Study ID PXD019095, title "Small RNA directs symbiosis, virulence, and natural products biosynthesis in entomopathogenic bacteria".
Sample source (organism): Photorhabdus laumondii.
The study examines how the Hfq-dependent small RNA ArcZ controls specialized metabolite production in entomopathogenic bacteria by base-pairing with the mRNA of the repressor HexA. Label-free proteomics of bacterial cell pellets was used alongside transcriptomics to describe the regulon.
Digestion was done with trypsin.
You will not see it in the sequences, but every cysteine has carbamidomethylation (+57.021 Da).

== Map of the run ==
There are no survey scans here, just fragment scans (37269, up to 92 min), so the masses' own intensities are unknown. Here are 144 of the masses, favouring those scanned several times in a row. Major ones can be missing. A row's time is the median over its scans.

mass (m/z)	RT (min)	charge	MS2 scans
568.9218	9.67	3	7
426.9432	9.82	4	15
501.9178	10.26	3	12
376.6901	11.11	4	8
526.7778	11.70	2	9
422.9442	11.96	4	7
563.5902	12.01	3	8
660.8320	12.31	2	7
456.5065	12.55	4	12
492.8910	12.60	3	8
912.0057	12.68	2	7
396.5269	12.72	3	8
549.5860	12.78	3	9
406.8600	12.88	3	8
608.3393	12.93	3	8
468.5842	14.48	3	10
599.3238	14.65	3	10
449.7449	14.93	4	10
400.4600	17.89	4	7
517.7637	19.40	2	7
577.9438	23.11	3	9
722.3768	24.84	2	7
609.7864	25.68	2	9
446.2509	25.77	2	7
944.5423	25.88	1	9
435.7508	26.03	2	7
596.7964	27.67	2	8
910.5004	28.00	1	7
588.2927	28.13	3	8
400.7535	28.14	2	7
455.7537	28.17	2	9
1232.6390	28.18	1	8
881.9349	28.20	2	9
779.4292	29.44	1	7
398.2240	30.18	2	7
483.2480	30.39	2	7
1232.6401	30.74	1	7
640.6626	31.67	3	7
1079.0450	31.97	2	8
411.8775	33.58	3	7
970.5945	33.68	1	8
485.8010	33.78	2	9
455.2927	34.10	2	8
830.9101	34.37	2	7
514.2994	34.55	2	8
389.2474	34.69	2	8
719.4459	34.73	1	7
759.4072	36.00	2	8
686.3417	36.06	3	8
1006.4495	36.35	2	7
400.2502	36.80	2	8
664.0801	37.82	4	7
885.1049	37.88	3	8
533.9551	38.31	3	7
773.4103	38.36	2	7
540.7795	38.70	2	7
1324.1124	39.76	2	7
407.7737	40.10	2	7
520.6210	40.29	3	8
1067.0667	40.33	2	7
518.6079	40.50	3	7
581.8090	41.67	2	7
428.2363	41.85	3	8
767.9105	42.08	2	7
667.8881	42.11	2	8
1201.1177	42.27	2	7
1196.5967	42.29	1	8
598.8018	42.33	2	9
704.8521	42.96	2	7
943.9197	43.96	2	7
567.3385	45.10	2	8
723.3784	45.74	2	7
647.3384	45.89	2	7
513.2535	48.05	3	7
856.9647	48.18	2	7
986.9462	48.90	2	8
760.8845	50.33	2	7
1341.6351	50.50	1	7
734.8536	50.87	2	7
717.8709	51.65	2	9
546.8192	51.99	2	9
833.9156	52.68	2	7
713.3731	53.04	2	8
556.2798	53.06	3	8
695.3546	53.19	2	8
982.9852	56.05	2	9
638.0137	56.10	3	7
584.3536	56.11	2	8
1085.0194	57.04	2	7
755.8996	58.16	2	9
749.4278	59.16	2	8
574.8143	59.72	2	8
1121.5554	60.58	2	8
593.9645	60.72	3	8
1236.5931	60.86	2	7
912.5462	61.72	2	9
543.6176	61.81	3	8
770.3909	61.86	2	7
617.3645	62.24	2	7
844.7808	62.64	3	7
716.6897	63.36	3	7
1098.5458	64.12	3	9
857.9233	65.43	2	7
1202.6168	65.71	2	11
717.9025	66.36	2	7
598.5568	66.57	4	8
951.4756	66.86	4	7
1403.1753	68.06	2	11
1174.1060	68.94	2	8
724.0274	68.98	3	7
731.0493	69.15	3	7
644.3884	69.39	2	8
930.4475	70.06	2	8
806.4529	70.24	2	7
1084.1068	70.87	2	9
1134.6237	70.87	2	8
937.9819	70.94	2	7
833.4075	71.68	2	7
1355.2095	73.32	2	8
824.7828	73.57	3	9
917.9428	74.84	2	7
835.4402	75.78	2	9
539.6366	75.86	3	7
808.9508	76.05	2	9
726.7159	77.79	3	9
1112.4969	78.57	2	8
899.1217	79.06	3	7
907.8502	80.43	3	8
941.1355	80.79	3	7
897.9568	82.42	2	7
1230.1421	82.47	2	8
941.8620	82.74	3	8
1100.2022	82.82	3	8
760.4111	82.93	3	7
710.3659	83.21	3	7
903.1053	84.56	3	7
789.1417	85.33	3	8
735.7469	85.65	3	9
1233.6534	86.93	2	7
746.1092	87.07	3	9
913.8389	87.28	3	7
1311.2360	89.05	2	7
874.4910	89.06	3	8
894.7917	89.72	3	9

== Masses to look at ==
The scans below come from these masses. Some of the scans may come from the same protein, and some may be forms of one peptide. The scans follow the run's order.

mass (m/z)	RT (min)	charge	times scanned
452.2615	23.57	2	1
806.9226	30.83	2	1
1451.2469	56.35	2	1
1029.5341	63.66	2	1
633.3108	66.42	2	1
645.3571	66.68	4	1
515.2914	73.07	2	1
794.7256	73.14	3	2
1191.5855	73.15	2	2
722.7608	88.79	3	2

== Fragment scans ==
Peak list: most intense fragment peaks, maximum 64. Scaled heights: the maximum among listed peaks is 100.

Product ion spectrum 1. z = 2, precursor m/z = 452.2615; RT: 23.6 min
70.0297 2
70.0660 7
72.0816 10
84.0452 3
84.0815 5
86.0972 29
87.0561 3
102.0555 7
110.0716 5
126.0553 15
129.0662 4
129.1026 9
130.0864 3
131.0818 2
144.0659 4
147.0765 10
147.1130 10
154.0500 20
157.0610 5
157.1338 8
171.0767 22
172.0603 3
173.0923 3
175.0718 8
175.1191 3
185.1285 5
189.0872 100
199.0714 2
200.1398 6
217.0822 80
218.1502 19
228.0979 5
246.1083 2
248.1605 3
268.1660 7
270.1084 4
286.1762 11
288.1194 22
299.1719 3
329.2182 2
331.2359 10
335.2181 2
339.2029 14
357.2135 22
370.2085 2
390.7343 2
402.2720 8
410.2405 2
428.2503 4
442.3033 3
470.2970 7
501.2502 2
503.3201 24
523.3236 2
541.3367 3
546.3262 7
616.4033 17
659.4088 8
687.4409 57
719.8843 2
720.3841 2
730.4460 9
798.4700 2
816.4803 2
Candidates, best first:
1. SEALTAIAK, 0.99
Protein: ATP-dependent Clp protease ATP-binding subunit ClpX (clpX, Q7N0L4)
Annotated peaks: y1+ = 147.1130; y2+ = 218.1502; y3+ = 331.2359; y4+ = 402.2720; y5+ = 503.3201; y6+ = 616.4033; y7+ = 687.4409; y8+ = 816.4803; b2+ = 217.0822; b3+ = 288.1194; y1-H2O+ = 129.1026; y1-NH3+ = 130.0864; y2-H2O+ = 200.1398; y7-H2O++ = 335.2181; y8-H2O+ = 798.4700; b2-H2O+ = 199.0714; b3-H2O+ = 270.1084; a2+ = 189.0872; internal AL-CO = 157.1338; internal TA = 173.0923; internal AL = 185.1285; internal ALT-H2O = 268.1660; internal ALT = 286.1762; internal ALTA = 357.2135; Imm-E-H2O = 84.0452; Imm-K-NH3 = 84.0815; Imm-L/I = 86.0972; Imm-E = 102.0555

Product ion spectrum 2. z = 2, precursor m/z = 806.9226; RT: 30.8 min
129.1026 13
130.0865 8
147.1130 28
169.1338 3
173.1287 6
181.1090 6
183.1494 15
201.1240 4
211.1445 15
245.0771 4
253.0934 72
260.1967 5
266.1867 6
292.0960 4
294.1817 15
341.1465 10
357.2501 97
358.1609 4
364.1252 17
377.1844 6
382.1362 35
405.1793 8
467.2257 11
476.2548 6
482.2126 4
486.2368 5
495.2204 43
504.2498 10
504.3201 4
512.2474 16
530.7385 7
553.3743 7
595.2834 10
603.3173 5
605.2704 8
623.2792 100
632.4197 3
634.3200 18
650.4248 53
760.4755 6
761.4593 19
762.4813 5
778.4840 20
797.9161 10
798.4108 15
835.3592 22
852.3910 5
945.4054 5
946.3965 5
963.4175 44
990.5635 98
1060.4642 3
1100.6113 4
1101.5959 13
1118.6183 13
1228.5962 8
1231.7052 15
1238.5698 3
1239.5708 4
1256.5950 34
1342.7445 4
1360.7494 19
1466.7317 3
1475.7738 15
Candidates, best first:
1. HDELQPDQPPVPIK, 0.99
Protein: Exodeoxyribonuclease I (sbcB, A0A6L9JF74)
Annotated peaks: y1+ = 147.1130; y2+ = 260.1967; y3+ = 357.2501; y5+ = 553.3743; y6+ = 650.4248; y7+ = 778.4840; y9+ = 990.5635; y10+ = 1118.6183; y11+ = 1231.7052; y12+ = 1360.7494; y13+ = 1475.7738; b2+ = 253.0934; b3+ = 382.1362; b4+ = 495.2204; b5+ = 623.2792; b7+ = 835.3592; b8+ = 963.4175; b8++ = 482.2126; b9+ = 1060.4642; b9++ = 530.7385; b11+ = 1256.5950; b13+ = 1466.7317; y1-H2O+ = 129.1026; y1-NH3+ = 130.0865; y7-NH3+ = 761.4593; y10-H2O+ = 1100.6113; y10-NH3+ = 1101.5959; y12-H2O+ = 1342.7445; b3-H2O+ = 364.1252; b5-H2O+ = 605.2704; b8-H2O+ = 945.4054; b8-NH3+ = 946.3965; b11-NH3+ = 1239.5708; a4+ = 467.2257; a5+ = 595.2834; a11+ = 1228.5962; parent-H2O++ = 797.9161; parent-NH3++ = 798.4108; internal PI-CO = 183.1494; internal PI = 211.1445; internal DE = 245.0771; internal PPV = 294.1817; internal QPD = 341.1465; internal DEL = 358.1609; internal PPVPI = 504.3201; internal PDQPPV = 634.3200

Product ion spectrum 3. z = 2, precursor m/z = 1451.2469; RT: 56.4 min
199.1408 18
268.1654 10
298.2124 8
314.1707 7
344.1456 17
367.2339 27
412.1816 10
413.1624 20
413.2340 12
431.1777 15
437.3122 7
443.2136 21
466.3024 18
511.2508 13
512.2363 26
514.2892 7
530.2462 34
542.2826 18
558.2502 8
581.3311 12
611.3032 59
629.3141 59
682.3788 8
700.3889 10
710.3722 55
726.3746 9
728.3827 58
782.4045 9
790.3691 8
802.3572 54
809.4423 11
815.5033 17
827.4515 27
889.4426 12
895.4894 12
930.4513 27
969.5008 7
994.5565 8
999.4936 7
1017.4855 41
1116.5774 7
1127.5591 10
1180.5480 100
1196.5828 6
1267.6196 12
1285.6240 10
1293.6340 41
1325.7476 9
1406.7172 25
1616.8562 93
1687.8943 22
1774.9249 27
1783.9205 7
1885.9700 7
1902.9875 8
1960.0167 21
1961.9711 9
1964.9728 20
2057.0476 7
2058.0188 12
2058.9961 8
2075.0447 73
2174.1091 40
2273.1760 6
Candidates, best first:
1. VVVDESVVN[Deamidated]GQSAPLLIYSKPDAQVSGE, 0.95
Protein: ATP-dependent Clp protease ATP-binding subunit ClpX (clpX, Q7N0L4)
Annotated peaks: y8+ = 802.3572; y9+ = 930.4513; y10+ = 1017.4855; y11+ = 1180.5480; y12+ = 1293.6340; y13+ = 1406.7172; y15+ = 1616.8562; y16+ = 1687.8943; y17+ = 1774.9249; y18+ = 1902.9875; y19+ = 1960.0167; y20+ = 2075.0447; y21+ = 2174.1091; y22+ = 2273.1760; b3+ = 298.2124; b5+ = 542.2826; b6+ = 629.3141; b7+ = 728.3827; b8+ = 827.4515; b10+ = 999.4936; b11+ = 1127.5591; b13+ = 1285.6240; y18-NH3+ = 1885.9700; y20-NH3+ = 2058.0188; b6-H2O+ = 611.3032; b7-H2O+ = 710.3722; b8-H2O+ = 809.4423; b12-H2O+ = 1196.5828; b13-H2O+ = 1267.6196; a5+ = 514.2892; a7+ = 700.3889; internal VV = 199.1408; internal VVD = 314.1707; internal VDE = 344.1456; internal PDAQ = 412.1816; internal VDES = 431.1777; internal PLLI = 437.3122; internal VVDE = 443.2136; internal PDAQV = 511.2508; y20-NH3+ 13C = 2058.9961

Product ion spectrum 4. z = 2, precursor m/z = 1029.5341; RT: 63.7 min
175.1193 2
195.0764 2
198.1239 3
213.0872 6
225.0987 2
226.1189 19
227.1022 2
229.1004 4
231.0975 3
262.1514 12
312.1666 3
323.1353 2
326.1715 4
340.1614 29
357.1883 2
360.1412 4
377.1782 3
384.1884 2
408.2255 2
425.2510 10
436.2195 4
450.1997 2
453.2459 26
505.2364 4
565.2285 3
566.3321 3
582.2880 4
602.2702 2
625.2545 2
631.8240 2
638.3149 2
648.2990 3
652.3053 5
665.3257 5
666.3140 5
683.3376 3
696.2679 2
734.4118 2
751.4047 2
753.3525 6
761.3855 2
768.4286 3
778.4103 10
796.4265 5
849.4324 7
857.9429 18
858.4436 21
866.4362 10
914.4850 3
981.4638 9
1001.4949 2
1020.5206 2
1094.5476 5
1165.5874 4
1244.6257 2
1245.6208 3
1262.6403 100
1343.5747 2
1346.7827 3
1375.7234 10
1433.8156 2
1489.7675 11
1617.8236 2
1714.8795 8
Candidates, best first:
1. ETLPQNLPALDLTFQDSR, 0.99
Protein: Exodeoxyribonuclease I (sbcB, A0A6L9JF74)
Annotated peaks: y1+ = 175.1193; y2+ = 262.1514; y3+ = 377.1782; y4+ = 505.2364; y5+ = 652.3053; y6+ = 753.3525; y7+ = 866.4362; y8+ = 981.4638; y9+ = 1094.5476; y10+ = 1165.5874; y11+ = 1262.6403; y11++ = 631.8240; y12+ = 1375.7234; y13+ = 1489.7675; y14+ = 1617.8236; y15+ = 1714.8795; y15++ = 857.9429; y16++ = 914.4850; b2+ = 231.0975; b6+ = 683.3376; b7+ = 796.4265; y11-H2O+ = 1244.6257; y11-NH3+ = 1245.6208; b2-H2O+ = 213.0872; b3-H2O+ = 326.1715; b6-H2O+ = 665.3257; b6-NH3+ = 666.3140; b7-H2O+ = 778.4103; a7+ = 768.4286; parent-H2O++ = 1020.5206; internal PQ-CO = 198.1239; internal PQ = 226.1189; internal PQN = 340.1614; internal LPQN = 453.2459; y15++ 13C = 858.4436

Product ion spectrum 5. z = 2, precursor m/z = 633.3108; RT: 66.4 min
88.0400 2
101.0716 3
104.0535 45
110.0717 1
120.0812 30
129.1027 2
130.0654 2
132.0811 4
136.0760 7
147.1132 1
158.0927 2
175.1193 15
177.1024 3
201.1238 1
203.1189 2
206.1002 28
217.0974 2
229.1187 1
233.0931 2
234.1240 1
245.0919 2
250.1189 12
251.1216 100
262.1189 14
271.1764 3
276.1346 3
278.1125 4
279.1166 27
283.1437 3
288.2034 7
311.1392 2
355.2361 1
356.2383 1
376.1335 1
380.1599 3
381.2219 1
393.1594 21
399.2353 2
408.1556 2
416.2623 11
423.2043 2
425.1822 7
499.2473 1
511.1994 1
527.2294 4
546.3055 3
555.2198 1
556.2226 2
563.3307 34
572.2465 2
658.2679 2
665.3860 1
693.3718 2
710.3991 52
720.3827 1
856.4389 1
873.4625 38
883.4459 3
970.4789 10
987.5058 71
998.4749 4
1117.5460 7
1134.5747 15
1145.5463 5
Candidates, best first:
1. MFNYFFQLR, 0.99
Protein: Exodeoxyribonuclease I (sbcB, A0A6L9JF74)
Annotated peaks: y1+ = 175.1193; y2+ = 288.2034; y3+ = 416.2623; y4+ = 563.3307; y5+ = 710.3991; y6+ = 873.4625; y7+ = 987.5058; y8+ = 1134.5747; b2+ = 279.1166; b3+ = 393.1594; b4+ = 556.2226; y1-NH3+ = 158.0927; y2-NH3+ = 271.1764; y3-NH3+ = 399.2353; y4-NH3+ = 546.3055; y5-NH3+ = 693.3718; y6-NH3+ = 856.4389; y7-NH3+ = 970.4789; y8-NH3+ = 1117.5460; b3-NH3+ = 376.1335; a2+ = 251.1216; internal FN-CO = 234.1240; internal NY-CO = 250.1189; internal FN = 262.1189; internal FQ = 276.1346; internal NY = 278.1125; internal YF-CO = 283.1437; internal YF = 311.1392; internal FFQ = 423.2043; internal FNY = 425.1822; internal FNYF = 572.2465; Imm-Q = 101.0716; Imm-M = 104.0535; Imm-F = 120.0812; Imm-Y = 136.0760

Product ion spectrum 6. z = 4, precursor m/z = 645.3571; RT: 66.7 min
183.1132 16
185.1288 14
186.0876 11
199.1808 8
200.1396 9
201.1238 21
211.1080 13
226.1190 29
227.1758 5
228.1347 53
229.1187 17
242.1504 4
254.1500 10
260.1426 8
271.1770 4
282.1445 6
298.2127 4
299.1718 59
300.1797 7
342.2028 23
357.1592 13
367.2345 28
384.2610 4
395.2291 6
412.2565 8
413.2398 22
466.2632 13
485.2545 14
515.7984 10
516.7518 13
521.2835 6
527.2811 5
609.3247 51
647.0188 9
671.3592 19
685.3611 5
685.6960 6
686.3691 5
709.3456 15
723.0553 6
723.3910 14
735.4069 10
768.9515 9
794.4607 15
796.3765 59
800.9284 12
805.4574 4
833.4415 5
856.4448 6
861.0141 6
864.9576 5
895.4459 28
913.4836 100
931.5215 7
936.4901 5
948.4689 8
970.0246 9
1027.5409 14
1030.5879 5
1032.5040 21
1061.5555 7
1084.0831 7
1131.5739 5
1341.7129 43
Candidates, best first:
1. INALIDIPQMKPLVHVSGMFGAAR, 0.99
Protein: Exodeoxyribonuclease I (sbcB, A0A6L9JF74)
Annotated peaks: y5+ = 521.2835; y7+ = 709.3456; y8+ = 796.3765; y9+ = 895.4459; y10+ = 1032.5040; y10++ = 516.7518; y11+ = 1131.5739; y13+ = 1341.7129; y13++ = 671.3592; y14++ = 735.4069; y15++ = 800.9284; y16++ = 864.9576; y17++ = 913.4836; y17+++ = 609.3247; y18++ = 970.0246; y18+++ = 647.0188; y19++ = 1027.5409; y19+++ = 685.3611; y20++ = 1084.0831; y20+++ = 723.0553; b2+ = 228.1347; b3+ = 299.1718; b4+ = 412.2565; y16-NH3++ = 856.4448; b2-NH3+ = 211.1080; b3-NH3+ = 282.1445; b4-NH3+ = 395.2291; a2+ = 200.1396; a3+ = 271.1770; a4+ = 384.2610; internal AL = 185.1288; internal NA = 186.0876; internal LI-CO = 199.1808; internal ID-CO = 201.1238; internal PQ = 226.1190; internal LI = 227.1758; internal ID = 229.1187; internal MK = 260.1426; internal ALI = 298.2127; internal LID = 342.2028; internal PQM = 357.1592; internal ALID = 413.2398; internal PQMK = 485.2545; b3+ 13C = 300.1797; y19+++ 13C = 685.6960; y20+++ 13C = 723.3910

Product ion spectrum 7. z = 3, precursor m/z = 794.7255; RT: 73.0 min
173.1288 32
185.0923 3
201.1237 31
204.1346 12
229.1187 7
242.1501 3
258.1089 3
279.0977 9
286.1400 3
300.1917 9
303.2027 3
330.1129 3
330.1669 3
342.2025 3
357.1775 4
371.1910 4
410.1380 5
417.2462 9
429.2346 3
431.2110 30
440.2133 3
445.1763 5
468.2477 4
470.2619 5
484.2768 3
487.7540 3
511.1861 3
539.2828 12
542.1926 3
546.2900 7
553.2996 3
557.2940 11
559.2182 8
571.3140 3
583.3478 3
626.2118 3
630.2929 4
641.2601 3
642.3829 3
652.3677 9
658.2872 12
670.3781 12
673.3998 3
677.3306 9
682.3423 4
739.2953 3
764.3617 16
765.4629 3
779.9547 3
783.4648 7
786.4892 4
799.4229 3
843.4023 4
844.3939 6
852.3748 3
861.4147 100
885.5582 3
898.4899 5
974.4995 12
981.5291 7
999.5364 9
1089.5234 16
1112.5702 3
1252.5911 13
Candidates, best first:
1. SIVEGALLDTMYDLPSMENVGK, 0.99
Protein: ATP-dependent Clp protease ATP-binding subunit ClpX (clpX, Q7N0L4)
Annotated peaks: y2+ = 204.1346; y3+ = 303.2027; y4+ = 417.2462; y5+ = 546.2900; y6+ = 677.3306; y7+ = 764.3617; y8+ = 861.4147; y8++ = 431.2110; y9+ = 974.4995; y9++ = 487.7540; y10+ = 1089.5234; y11+ = 1252.5911; b2+ = 201.1237; b3+ = 300.1917; b4+ = 429.2346; b6+ = 557.2940; b7+ = 670.3781; b8+ = 783.4648; b9+ = 898.4899; b10+ = 999.5364; y6-H2O++ = 330.1669; y8-H2O+ = 843.4023; y8-NH3+ = 844.3939; b5-H2O+ = 468.2477; b6-H2O+ = 539.2828; b7-H2O+ = 652.3677; b10-H2O+ = 981.5291; b11-H2O+ = 1112.5702; a2+ = 173.1288; a7+ = 642.3829; internal PS = 185.0923; internal VE = 229.1187; internal GAL = 242.1501; internal EGA = 258.1089; internal YD = 279.0977; internal VEG = 286.1400; internal IVE = 342.2025; internal VEGA = 357.1775; internal EGAL = 371.1910; internal MYD = 410.1380; internal PSME = 445.1763; internal DTMY = 511.1861; internal PSMEN = 559.2182; internal PSMENV = 658.2872

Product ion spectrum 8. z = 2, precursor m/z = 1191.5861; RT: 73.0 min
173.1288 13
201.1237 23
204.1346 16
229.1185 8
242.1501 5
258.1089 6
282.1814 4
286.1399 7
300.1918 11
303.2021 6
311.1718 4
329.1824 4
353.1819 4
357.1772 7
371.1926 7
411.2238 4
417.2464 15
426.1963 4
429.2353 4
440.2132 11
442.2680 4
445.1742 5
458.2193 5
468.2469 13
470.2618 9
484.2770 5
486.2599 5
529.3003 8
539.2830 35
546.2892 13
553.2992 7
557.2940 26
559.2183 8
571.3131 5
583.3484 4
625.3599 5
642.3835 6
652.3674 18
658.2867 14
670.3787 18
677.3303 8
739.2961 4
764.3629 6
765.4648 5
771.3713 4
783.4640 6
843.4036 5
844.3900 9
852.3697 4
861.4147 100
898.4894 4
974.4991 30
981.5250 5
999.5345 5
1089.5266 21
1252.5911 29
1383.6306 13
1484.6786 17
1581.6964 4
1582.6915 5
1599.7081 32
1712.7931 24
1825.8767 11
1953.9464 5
The same neutral mass as scan 7, at another charge and at about the same time. Shared peaks include scan 7's y4+, y5+, y6+, y7+, y8+, y9+, y10+ and y11+.
Candidates, best first:
1. SIVEGALLDTMYDLPSMENVGK, 0.99
Protein: ATP-dependent Clp protease ATP-binding subunit ClpX (clpX, Q7N0L4)
Annotated peaks: y2+ = 204.1346; y3+ = 303.2021; y4+ = 417.2464; y5+ = 546.2892; y6+ = 677.3303; y7+ = 764.3629; y8+ = 861.4147; y9+ = 974.4991; y10+ = 1089.5266; y11+ = 1252.5911; y12+ = 1383.6306; y13+ = 1484.6786; y14+ = 1599.7081; y15+ = 1712.7931; y16+ = 1825.8767; y18+ = 1953.9464; b2+ = 201.1237; b3+ = 300.1918; b4+ = 429.2353; b5+ = 486.2599; b6+ = 557.2940; b7+ = 670.3787; b8+ = 783.4640; b9+ = 898.4894; b10+ = 999.5345; y8-H2O+ = 843.4036; y8-NH3+ = 844.3900; y14-H2O+ = 1581.6964; y14-NH3+ = 1582.6915; b3-H2O+ = 282.1814; b4-H2O+ = 411.2238; b5-H2O+ = 468.2469; b6-H2O+ = 539.2830; b7-H2O+ = 652.3674; b10-H2O+ = 981.5250; a2+ = 173.1288; a6+ = 529.3003; a7+ = 642.3835; internal VE = 229.1185; internal GAL = 242.1501; internal EGA = 258.1089; internal VEG = 286.1399; internal VEGA = 357.1772; internal EGAL = 371.1926; internal PSME = 445.1742; internal PSMEN = 559.2183; internal PSMENV = 658.2867

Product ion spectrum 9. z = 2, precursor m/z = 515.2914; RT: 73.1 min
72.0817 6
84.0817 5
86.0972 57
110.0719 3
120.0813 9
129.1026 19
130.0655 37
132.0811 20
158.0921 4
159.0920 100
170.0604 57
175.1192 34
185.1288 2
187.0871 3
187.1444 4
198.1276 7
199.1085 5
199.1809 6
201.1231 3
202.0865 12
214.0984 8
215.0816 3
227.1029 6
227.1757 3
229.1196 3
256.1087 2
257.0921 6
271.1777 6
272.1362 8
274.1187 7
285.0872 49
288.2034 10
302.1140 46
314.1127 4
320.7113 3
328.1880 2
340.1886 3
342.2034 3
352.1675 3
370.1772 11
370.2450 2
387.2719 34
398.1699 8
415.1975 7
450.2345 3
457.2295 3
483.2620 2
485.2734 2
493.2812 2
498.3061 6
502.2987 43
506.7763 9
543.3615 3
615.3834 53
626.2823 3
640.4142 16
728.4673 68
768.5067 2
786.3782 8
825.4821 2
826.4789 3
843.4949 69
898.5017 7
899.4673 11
Candidates, best first:
1. WDLLDVLR, 0.99
Protein: Exodeoxyribonuclease I (sbcB, A0A6L9JF74)
Annotated peaks: y1+ = 175.1192; y2+ = 288.2034; y3+ = 387.2719; y4+ = 502.2987; y5+ = 615.3834; y6+ = 728.4673; y7+ = 843.4949; b2+ = 302.1140; b3+ = 415.1975; y1-NH3+ = 158.0921; y2-NH3+ = 271.1777; y3-NH3+ = 370.2450; y4-NH3+ = 485.2734; y7-H2O+ = 825.4821; a2+ = 274.1187; parent-NH3++ = 506.7763; internal LL-CO = 199.1809; internal DL-CO = 201.1231; internal LL = 227.1757; internal DL = 229.1196; internal LDV = 328.1880; internal DLL = 342.2034; internal DLLD = 457.2295; Imm-V = 72.0817; Imm-L/I = 86.0972; Imm-W = 159.0920

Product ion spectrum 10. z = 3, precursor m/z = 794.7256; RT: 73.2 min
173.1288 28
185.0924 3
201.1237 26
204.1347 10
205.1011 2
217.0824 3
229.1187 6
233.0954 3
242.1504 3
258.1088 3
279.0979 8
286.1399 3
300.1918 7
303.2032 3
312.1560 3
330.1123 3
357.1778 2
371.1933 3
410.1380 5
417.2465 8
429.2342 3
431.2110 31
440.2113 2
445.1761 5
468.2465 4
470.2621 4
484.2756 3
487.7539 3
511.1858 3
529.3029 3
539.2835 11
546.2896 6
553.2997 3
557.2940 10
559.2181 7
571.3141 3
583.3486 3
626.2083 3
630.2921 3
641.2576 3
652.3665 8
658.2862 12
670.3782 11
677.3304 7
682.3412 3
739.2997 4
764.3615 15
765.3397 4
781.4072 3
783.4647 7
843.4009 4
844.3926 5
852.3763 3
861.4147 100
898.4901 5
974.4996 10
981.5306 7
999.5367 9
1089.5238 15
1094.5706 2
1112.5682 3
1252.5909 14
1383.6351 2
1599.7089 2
The same precursor as scan 7 and at about the same time. The peaks in common include scan 7's y6+, y7+, y8+, y8++, y9+, y9++, y10+ and y11+.
Candidates, best first:
1. SIVEGALLDTMYDLPSMENVGK, 0.99
Protein: ATP-dependent Clp protease ATP-binding subunit ClpX (clpX, Q7N0L4)
Annotated peaks: y2+ = 204.1347; y3+ = 303.2032; y4+ = 417.2465; y5+ = 546.2896; y6+ = 677.3304; y7+ = 764.3615; y8+ = 861.4147; y8++ = 431.2110; y9+ = 974.4996; y9++ = 487.7539; y10+ = 1089.5238; y11+ = 1252.5909; y12+ = 1383.6351; y14+ = 1599.7089; b2+ = 201.1237; b3+ = 300.1918; b4+ = 429.2342; b6+ = 557.2940; b7+ = 670.3782; b8+ = 783.4647; b9+ = 898.4901; b10+ = 999.5367; y8-H2O+ = 843.4009; y8-NH3+ = 844.3926; b5-H2O+ = 468.2465; b6-H2O+ = 539.2835; b7-H2O+ = 652.3665; b10-H2O+ = 981.5306; b11-H2O+ = 1112.5682; a2+ = 173.1288; a6+ = 529.3029; internal PS = 185.0924; internal TM-CO = 205.1011; internal DT = 217.0824; internal VE = 229.1187; internal TM = 233.0954; internal GAL = 242.1504; internal EGA = 258.1088; internal YD = 279.0979; internal VEG = 286.1399; internal VEGA = 357.1778; internal EGAL = 371.1933; internal MYD = 410.1380; internal PSME = 445.1761; internal DTMY = 511.1858; internal PSMEN = 559.2181; internal PSMENV = 658.2862

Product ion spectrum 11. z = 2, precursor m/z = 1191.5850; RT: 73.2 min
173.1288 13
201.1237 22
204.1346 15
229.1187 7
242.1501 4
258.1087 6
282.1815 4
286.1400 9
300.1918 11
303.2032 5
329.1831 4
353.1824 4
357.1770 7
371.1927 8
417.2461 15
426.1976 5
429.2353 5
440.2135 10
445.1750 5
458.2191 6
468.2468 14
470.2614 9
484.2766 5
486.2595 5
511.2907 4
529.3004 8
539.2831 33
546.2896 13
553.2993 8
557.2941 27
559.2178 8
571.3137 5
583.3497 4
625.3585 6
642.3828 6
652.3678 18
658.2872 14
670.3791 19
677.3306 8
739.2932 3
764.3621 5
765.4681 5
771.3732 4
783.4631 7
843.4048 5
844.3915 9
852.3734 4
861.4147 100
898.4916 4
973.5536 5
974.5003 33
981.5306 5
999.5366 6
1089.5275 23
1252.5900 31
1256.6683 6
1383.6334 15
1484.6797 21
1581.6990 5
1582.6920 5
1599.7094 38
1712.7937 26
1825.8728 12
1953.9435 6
Same neutral mass as scan 10, in a different charge state and at about the same time. The peaks in common include that scan's y6+, y7+, y8+, y9+, y10+, y11+, y12+ and y14+.
Candidates, best first:
1. SIVEGALLDTMYDLPSMENVGK, 0.99
Protein: ATP-dependent Clp protease ATP-binding subunit ClpX (clpX, Q7N0L4)
Annotated peaks: y2+ = 204.1346; y3+ = 303.2032; y4+ = 417.2461; y5+ = 546.2896; y6+ = 677.3306; y7+ = 764.3621; y8+ = 861.4147; y9+ = 974.5003; y10+ = 1089.5275; y11+ = 1252.5900; y12+ = 1383.6334; y13+ = 1484.6797; y14+ = 1599.7094; y15+ = 1712.7937; y16+ = 1825.8728; y18+ = 1953.9435; b2+ = 201.1237; b3+ = 300.1918; b4+ = 429.2353; b5+ = 486.2595; b6+ = 557.2941; b7+ = 670.3791; b8+ = 783.4631; b9+ = 898.4916; b10+ = 999.5366; y8-H2O+ = 843.4048; y8-NH3+ = 844.3915; y14-H2O+ = 1581.6990; y14-NH3+ = 1582.6920; b3-H2O+ = 282.1815; b5-H2O+ = 468.2468; b6-H2O+ = 539.2831; b7-H2O+ = 652.3678; b10-H2O+ = 981.5306; a2+ = 173.1288; a6+ = 529.3004; a7+ = 642.3828; internal VE = 229.1187; internal GAL = 242.1501; internal EGA = 258.1087; internal VEG = 286.1400; internal VEGA = 357.1770; internal EGAL = 371.1927; internal PSME = 445.1750; internal PSMEN = 559.2178; internal PSMENV = 658.2872

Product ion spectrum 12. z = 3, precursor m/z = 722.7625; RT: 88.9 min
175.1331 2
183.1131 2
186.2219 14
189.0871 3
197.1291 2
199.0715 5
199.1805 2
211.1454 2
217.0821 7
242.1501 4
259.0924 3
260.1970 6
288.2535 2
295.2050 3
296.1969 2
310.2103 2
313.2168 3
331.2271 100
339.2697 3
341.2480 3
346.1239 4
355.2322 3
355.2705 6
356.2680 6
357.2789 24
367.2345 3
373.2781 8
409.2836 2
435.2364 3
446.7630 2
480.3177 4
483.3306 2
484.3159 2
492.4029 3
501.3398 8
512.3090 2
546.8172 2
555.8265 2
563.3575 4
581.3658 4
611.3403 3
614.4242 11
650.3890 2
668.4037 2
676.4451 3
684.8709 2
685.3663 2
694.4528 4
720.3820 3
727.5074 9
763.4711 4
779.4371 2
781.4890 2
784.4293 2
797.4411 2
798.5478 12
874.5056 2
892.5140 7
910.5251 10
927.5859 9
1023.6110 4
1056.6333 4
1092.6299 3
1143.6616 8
Candidates, best first:
1. LPVVATLSELSEEALIQILK, 0.99
Protein: ATP-dependent Clp protease ATP-binding subunit ClpX (clpX, Q7N0L4)
Annotated peaks: y2+ = 260.1970; y3+ = 373.2781; y4+ = 501.3398; y5+ = 614.4242; y6+ = 727.5074; y7+ = 798.5478; y8+ = 927.5859; y9+ = 1056.6333; y10+ = 1143.6616; b2+ = 211.1454; b3+ = 310.2103; b4+ = 409.2836; b5+ = 480.3177; b6+ = 581.3658; b7+ = 694.4528; b8+ = 781.4890; b9+ = 910.5251; b10+ = 1023.6110; y3-H2O+ = 355.2705; y4-H2O+ = 483.3306; y4-NH3+ = 484.3159; b6-H2O+ = 563.3575; b7-H2O+ = 676.4451; b8-H2O+ = 763.4711; b9-H2O+ = 892.5140; b11-H2O+ = 1092.6299; internal PVV = 296.1969; internal SEE = 346.1239; internal LIQ = 355.2322; internal PVVA = 367.2345

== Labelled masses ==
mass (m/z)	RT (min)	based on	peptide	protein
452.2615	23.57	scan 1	SEALTAIAK	clpX
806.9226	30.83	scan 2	HDELQPDQPPVPIK	sbcB
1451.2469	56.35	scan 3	VVVDESVVN[Deamidated]GQSAPLLIYSKPDAQVSGE	clpX
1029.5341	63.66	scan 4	ETLPQNLPALDLTFQDSR	sbcB
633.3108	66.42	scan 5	MFNYFFQLR	sbcB
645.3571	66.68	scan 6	INALIDIPQMKPLVHVSGMFGAAR	sbcB
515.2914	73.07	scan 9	WDLLDVLR	sbcB
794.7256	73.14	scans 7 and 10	SIVEGALLDTMYDLPSMENVGK	clpX
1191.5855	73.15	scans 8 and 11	SIVEGALLDTMYDLPSMENVGK	clpX
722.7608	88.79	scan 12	LPVVATLSELSEEALIQILK	clpX

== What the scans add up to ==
- Scans 1, 3, 7, 8, 10, 11 and 12: 4 peptides of ATP-dependent Clp protease ATP-binding subunit ClpX (clpX, Q7N0L4). These scans cover residues 308-327, 352-360 and 374-423 of its 423 residues.
- Scans 2, 4, 5, 6 and 9: 5 peptides of Exodeoxyribonuclease I (sbcB, A0A6L9JF74). These scans cover residues 134-141, 203-211, 216-239, 286-299 and 385-402 of its 476 residues.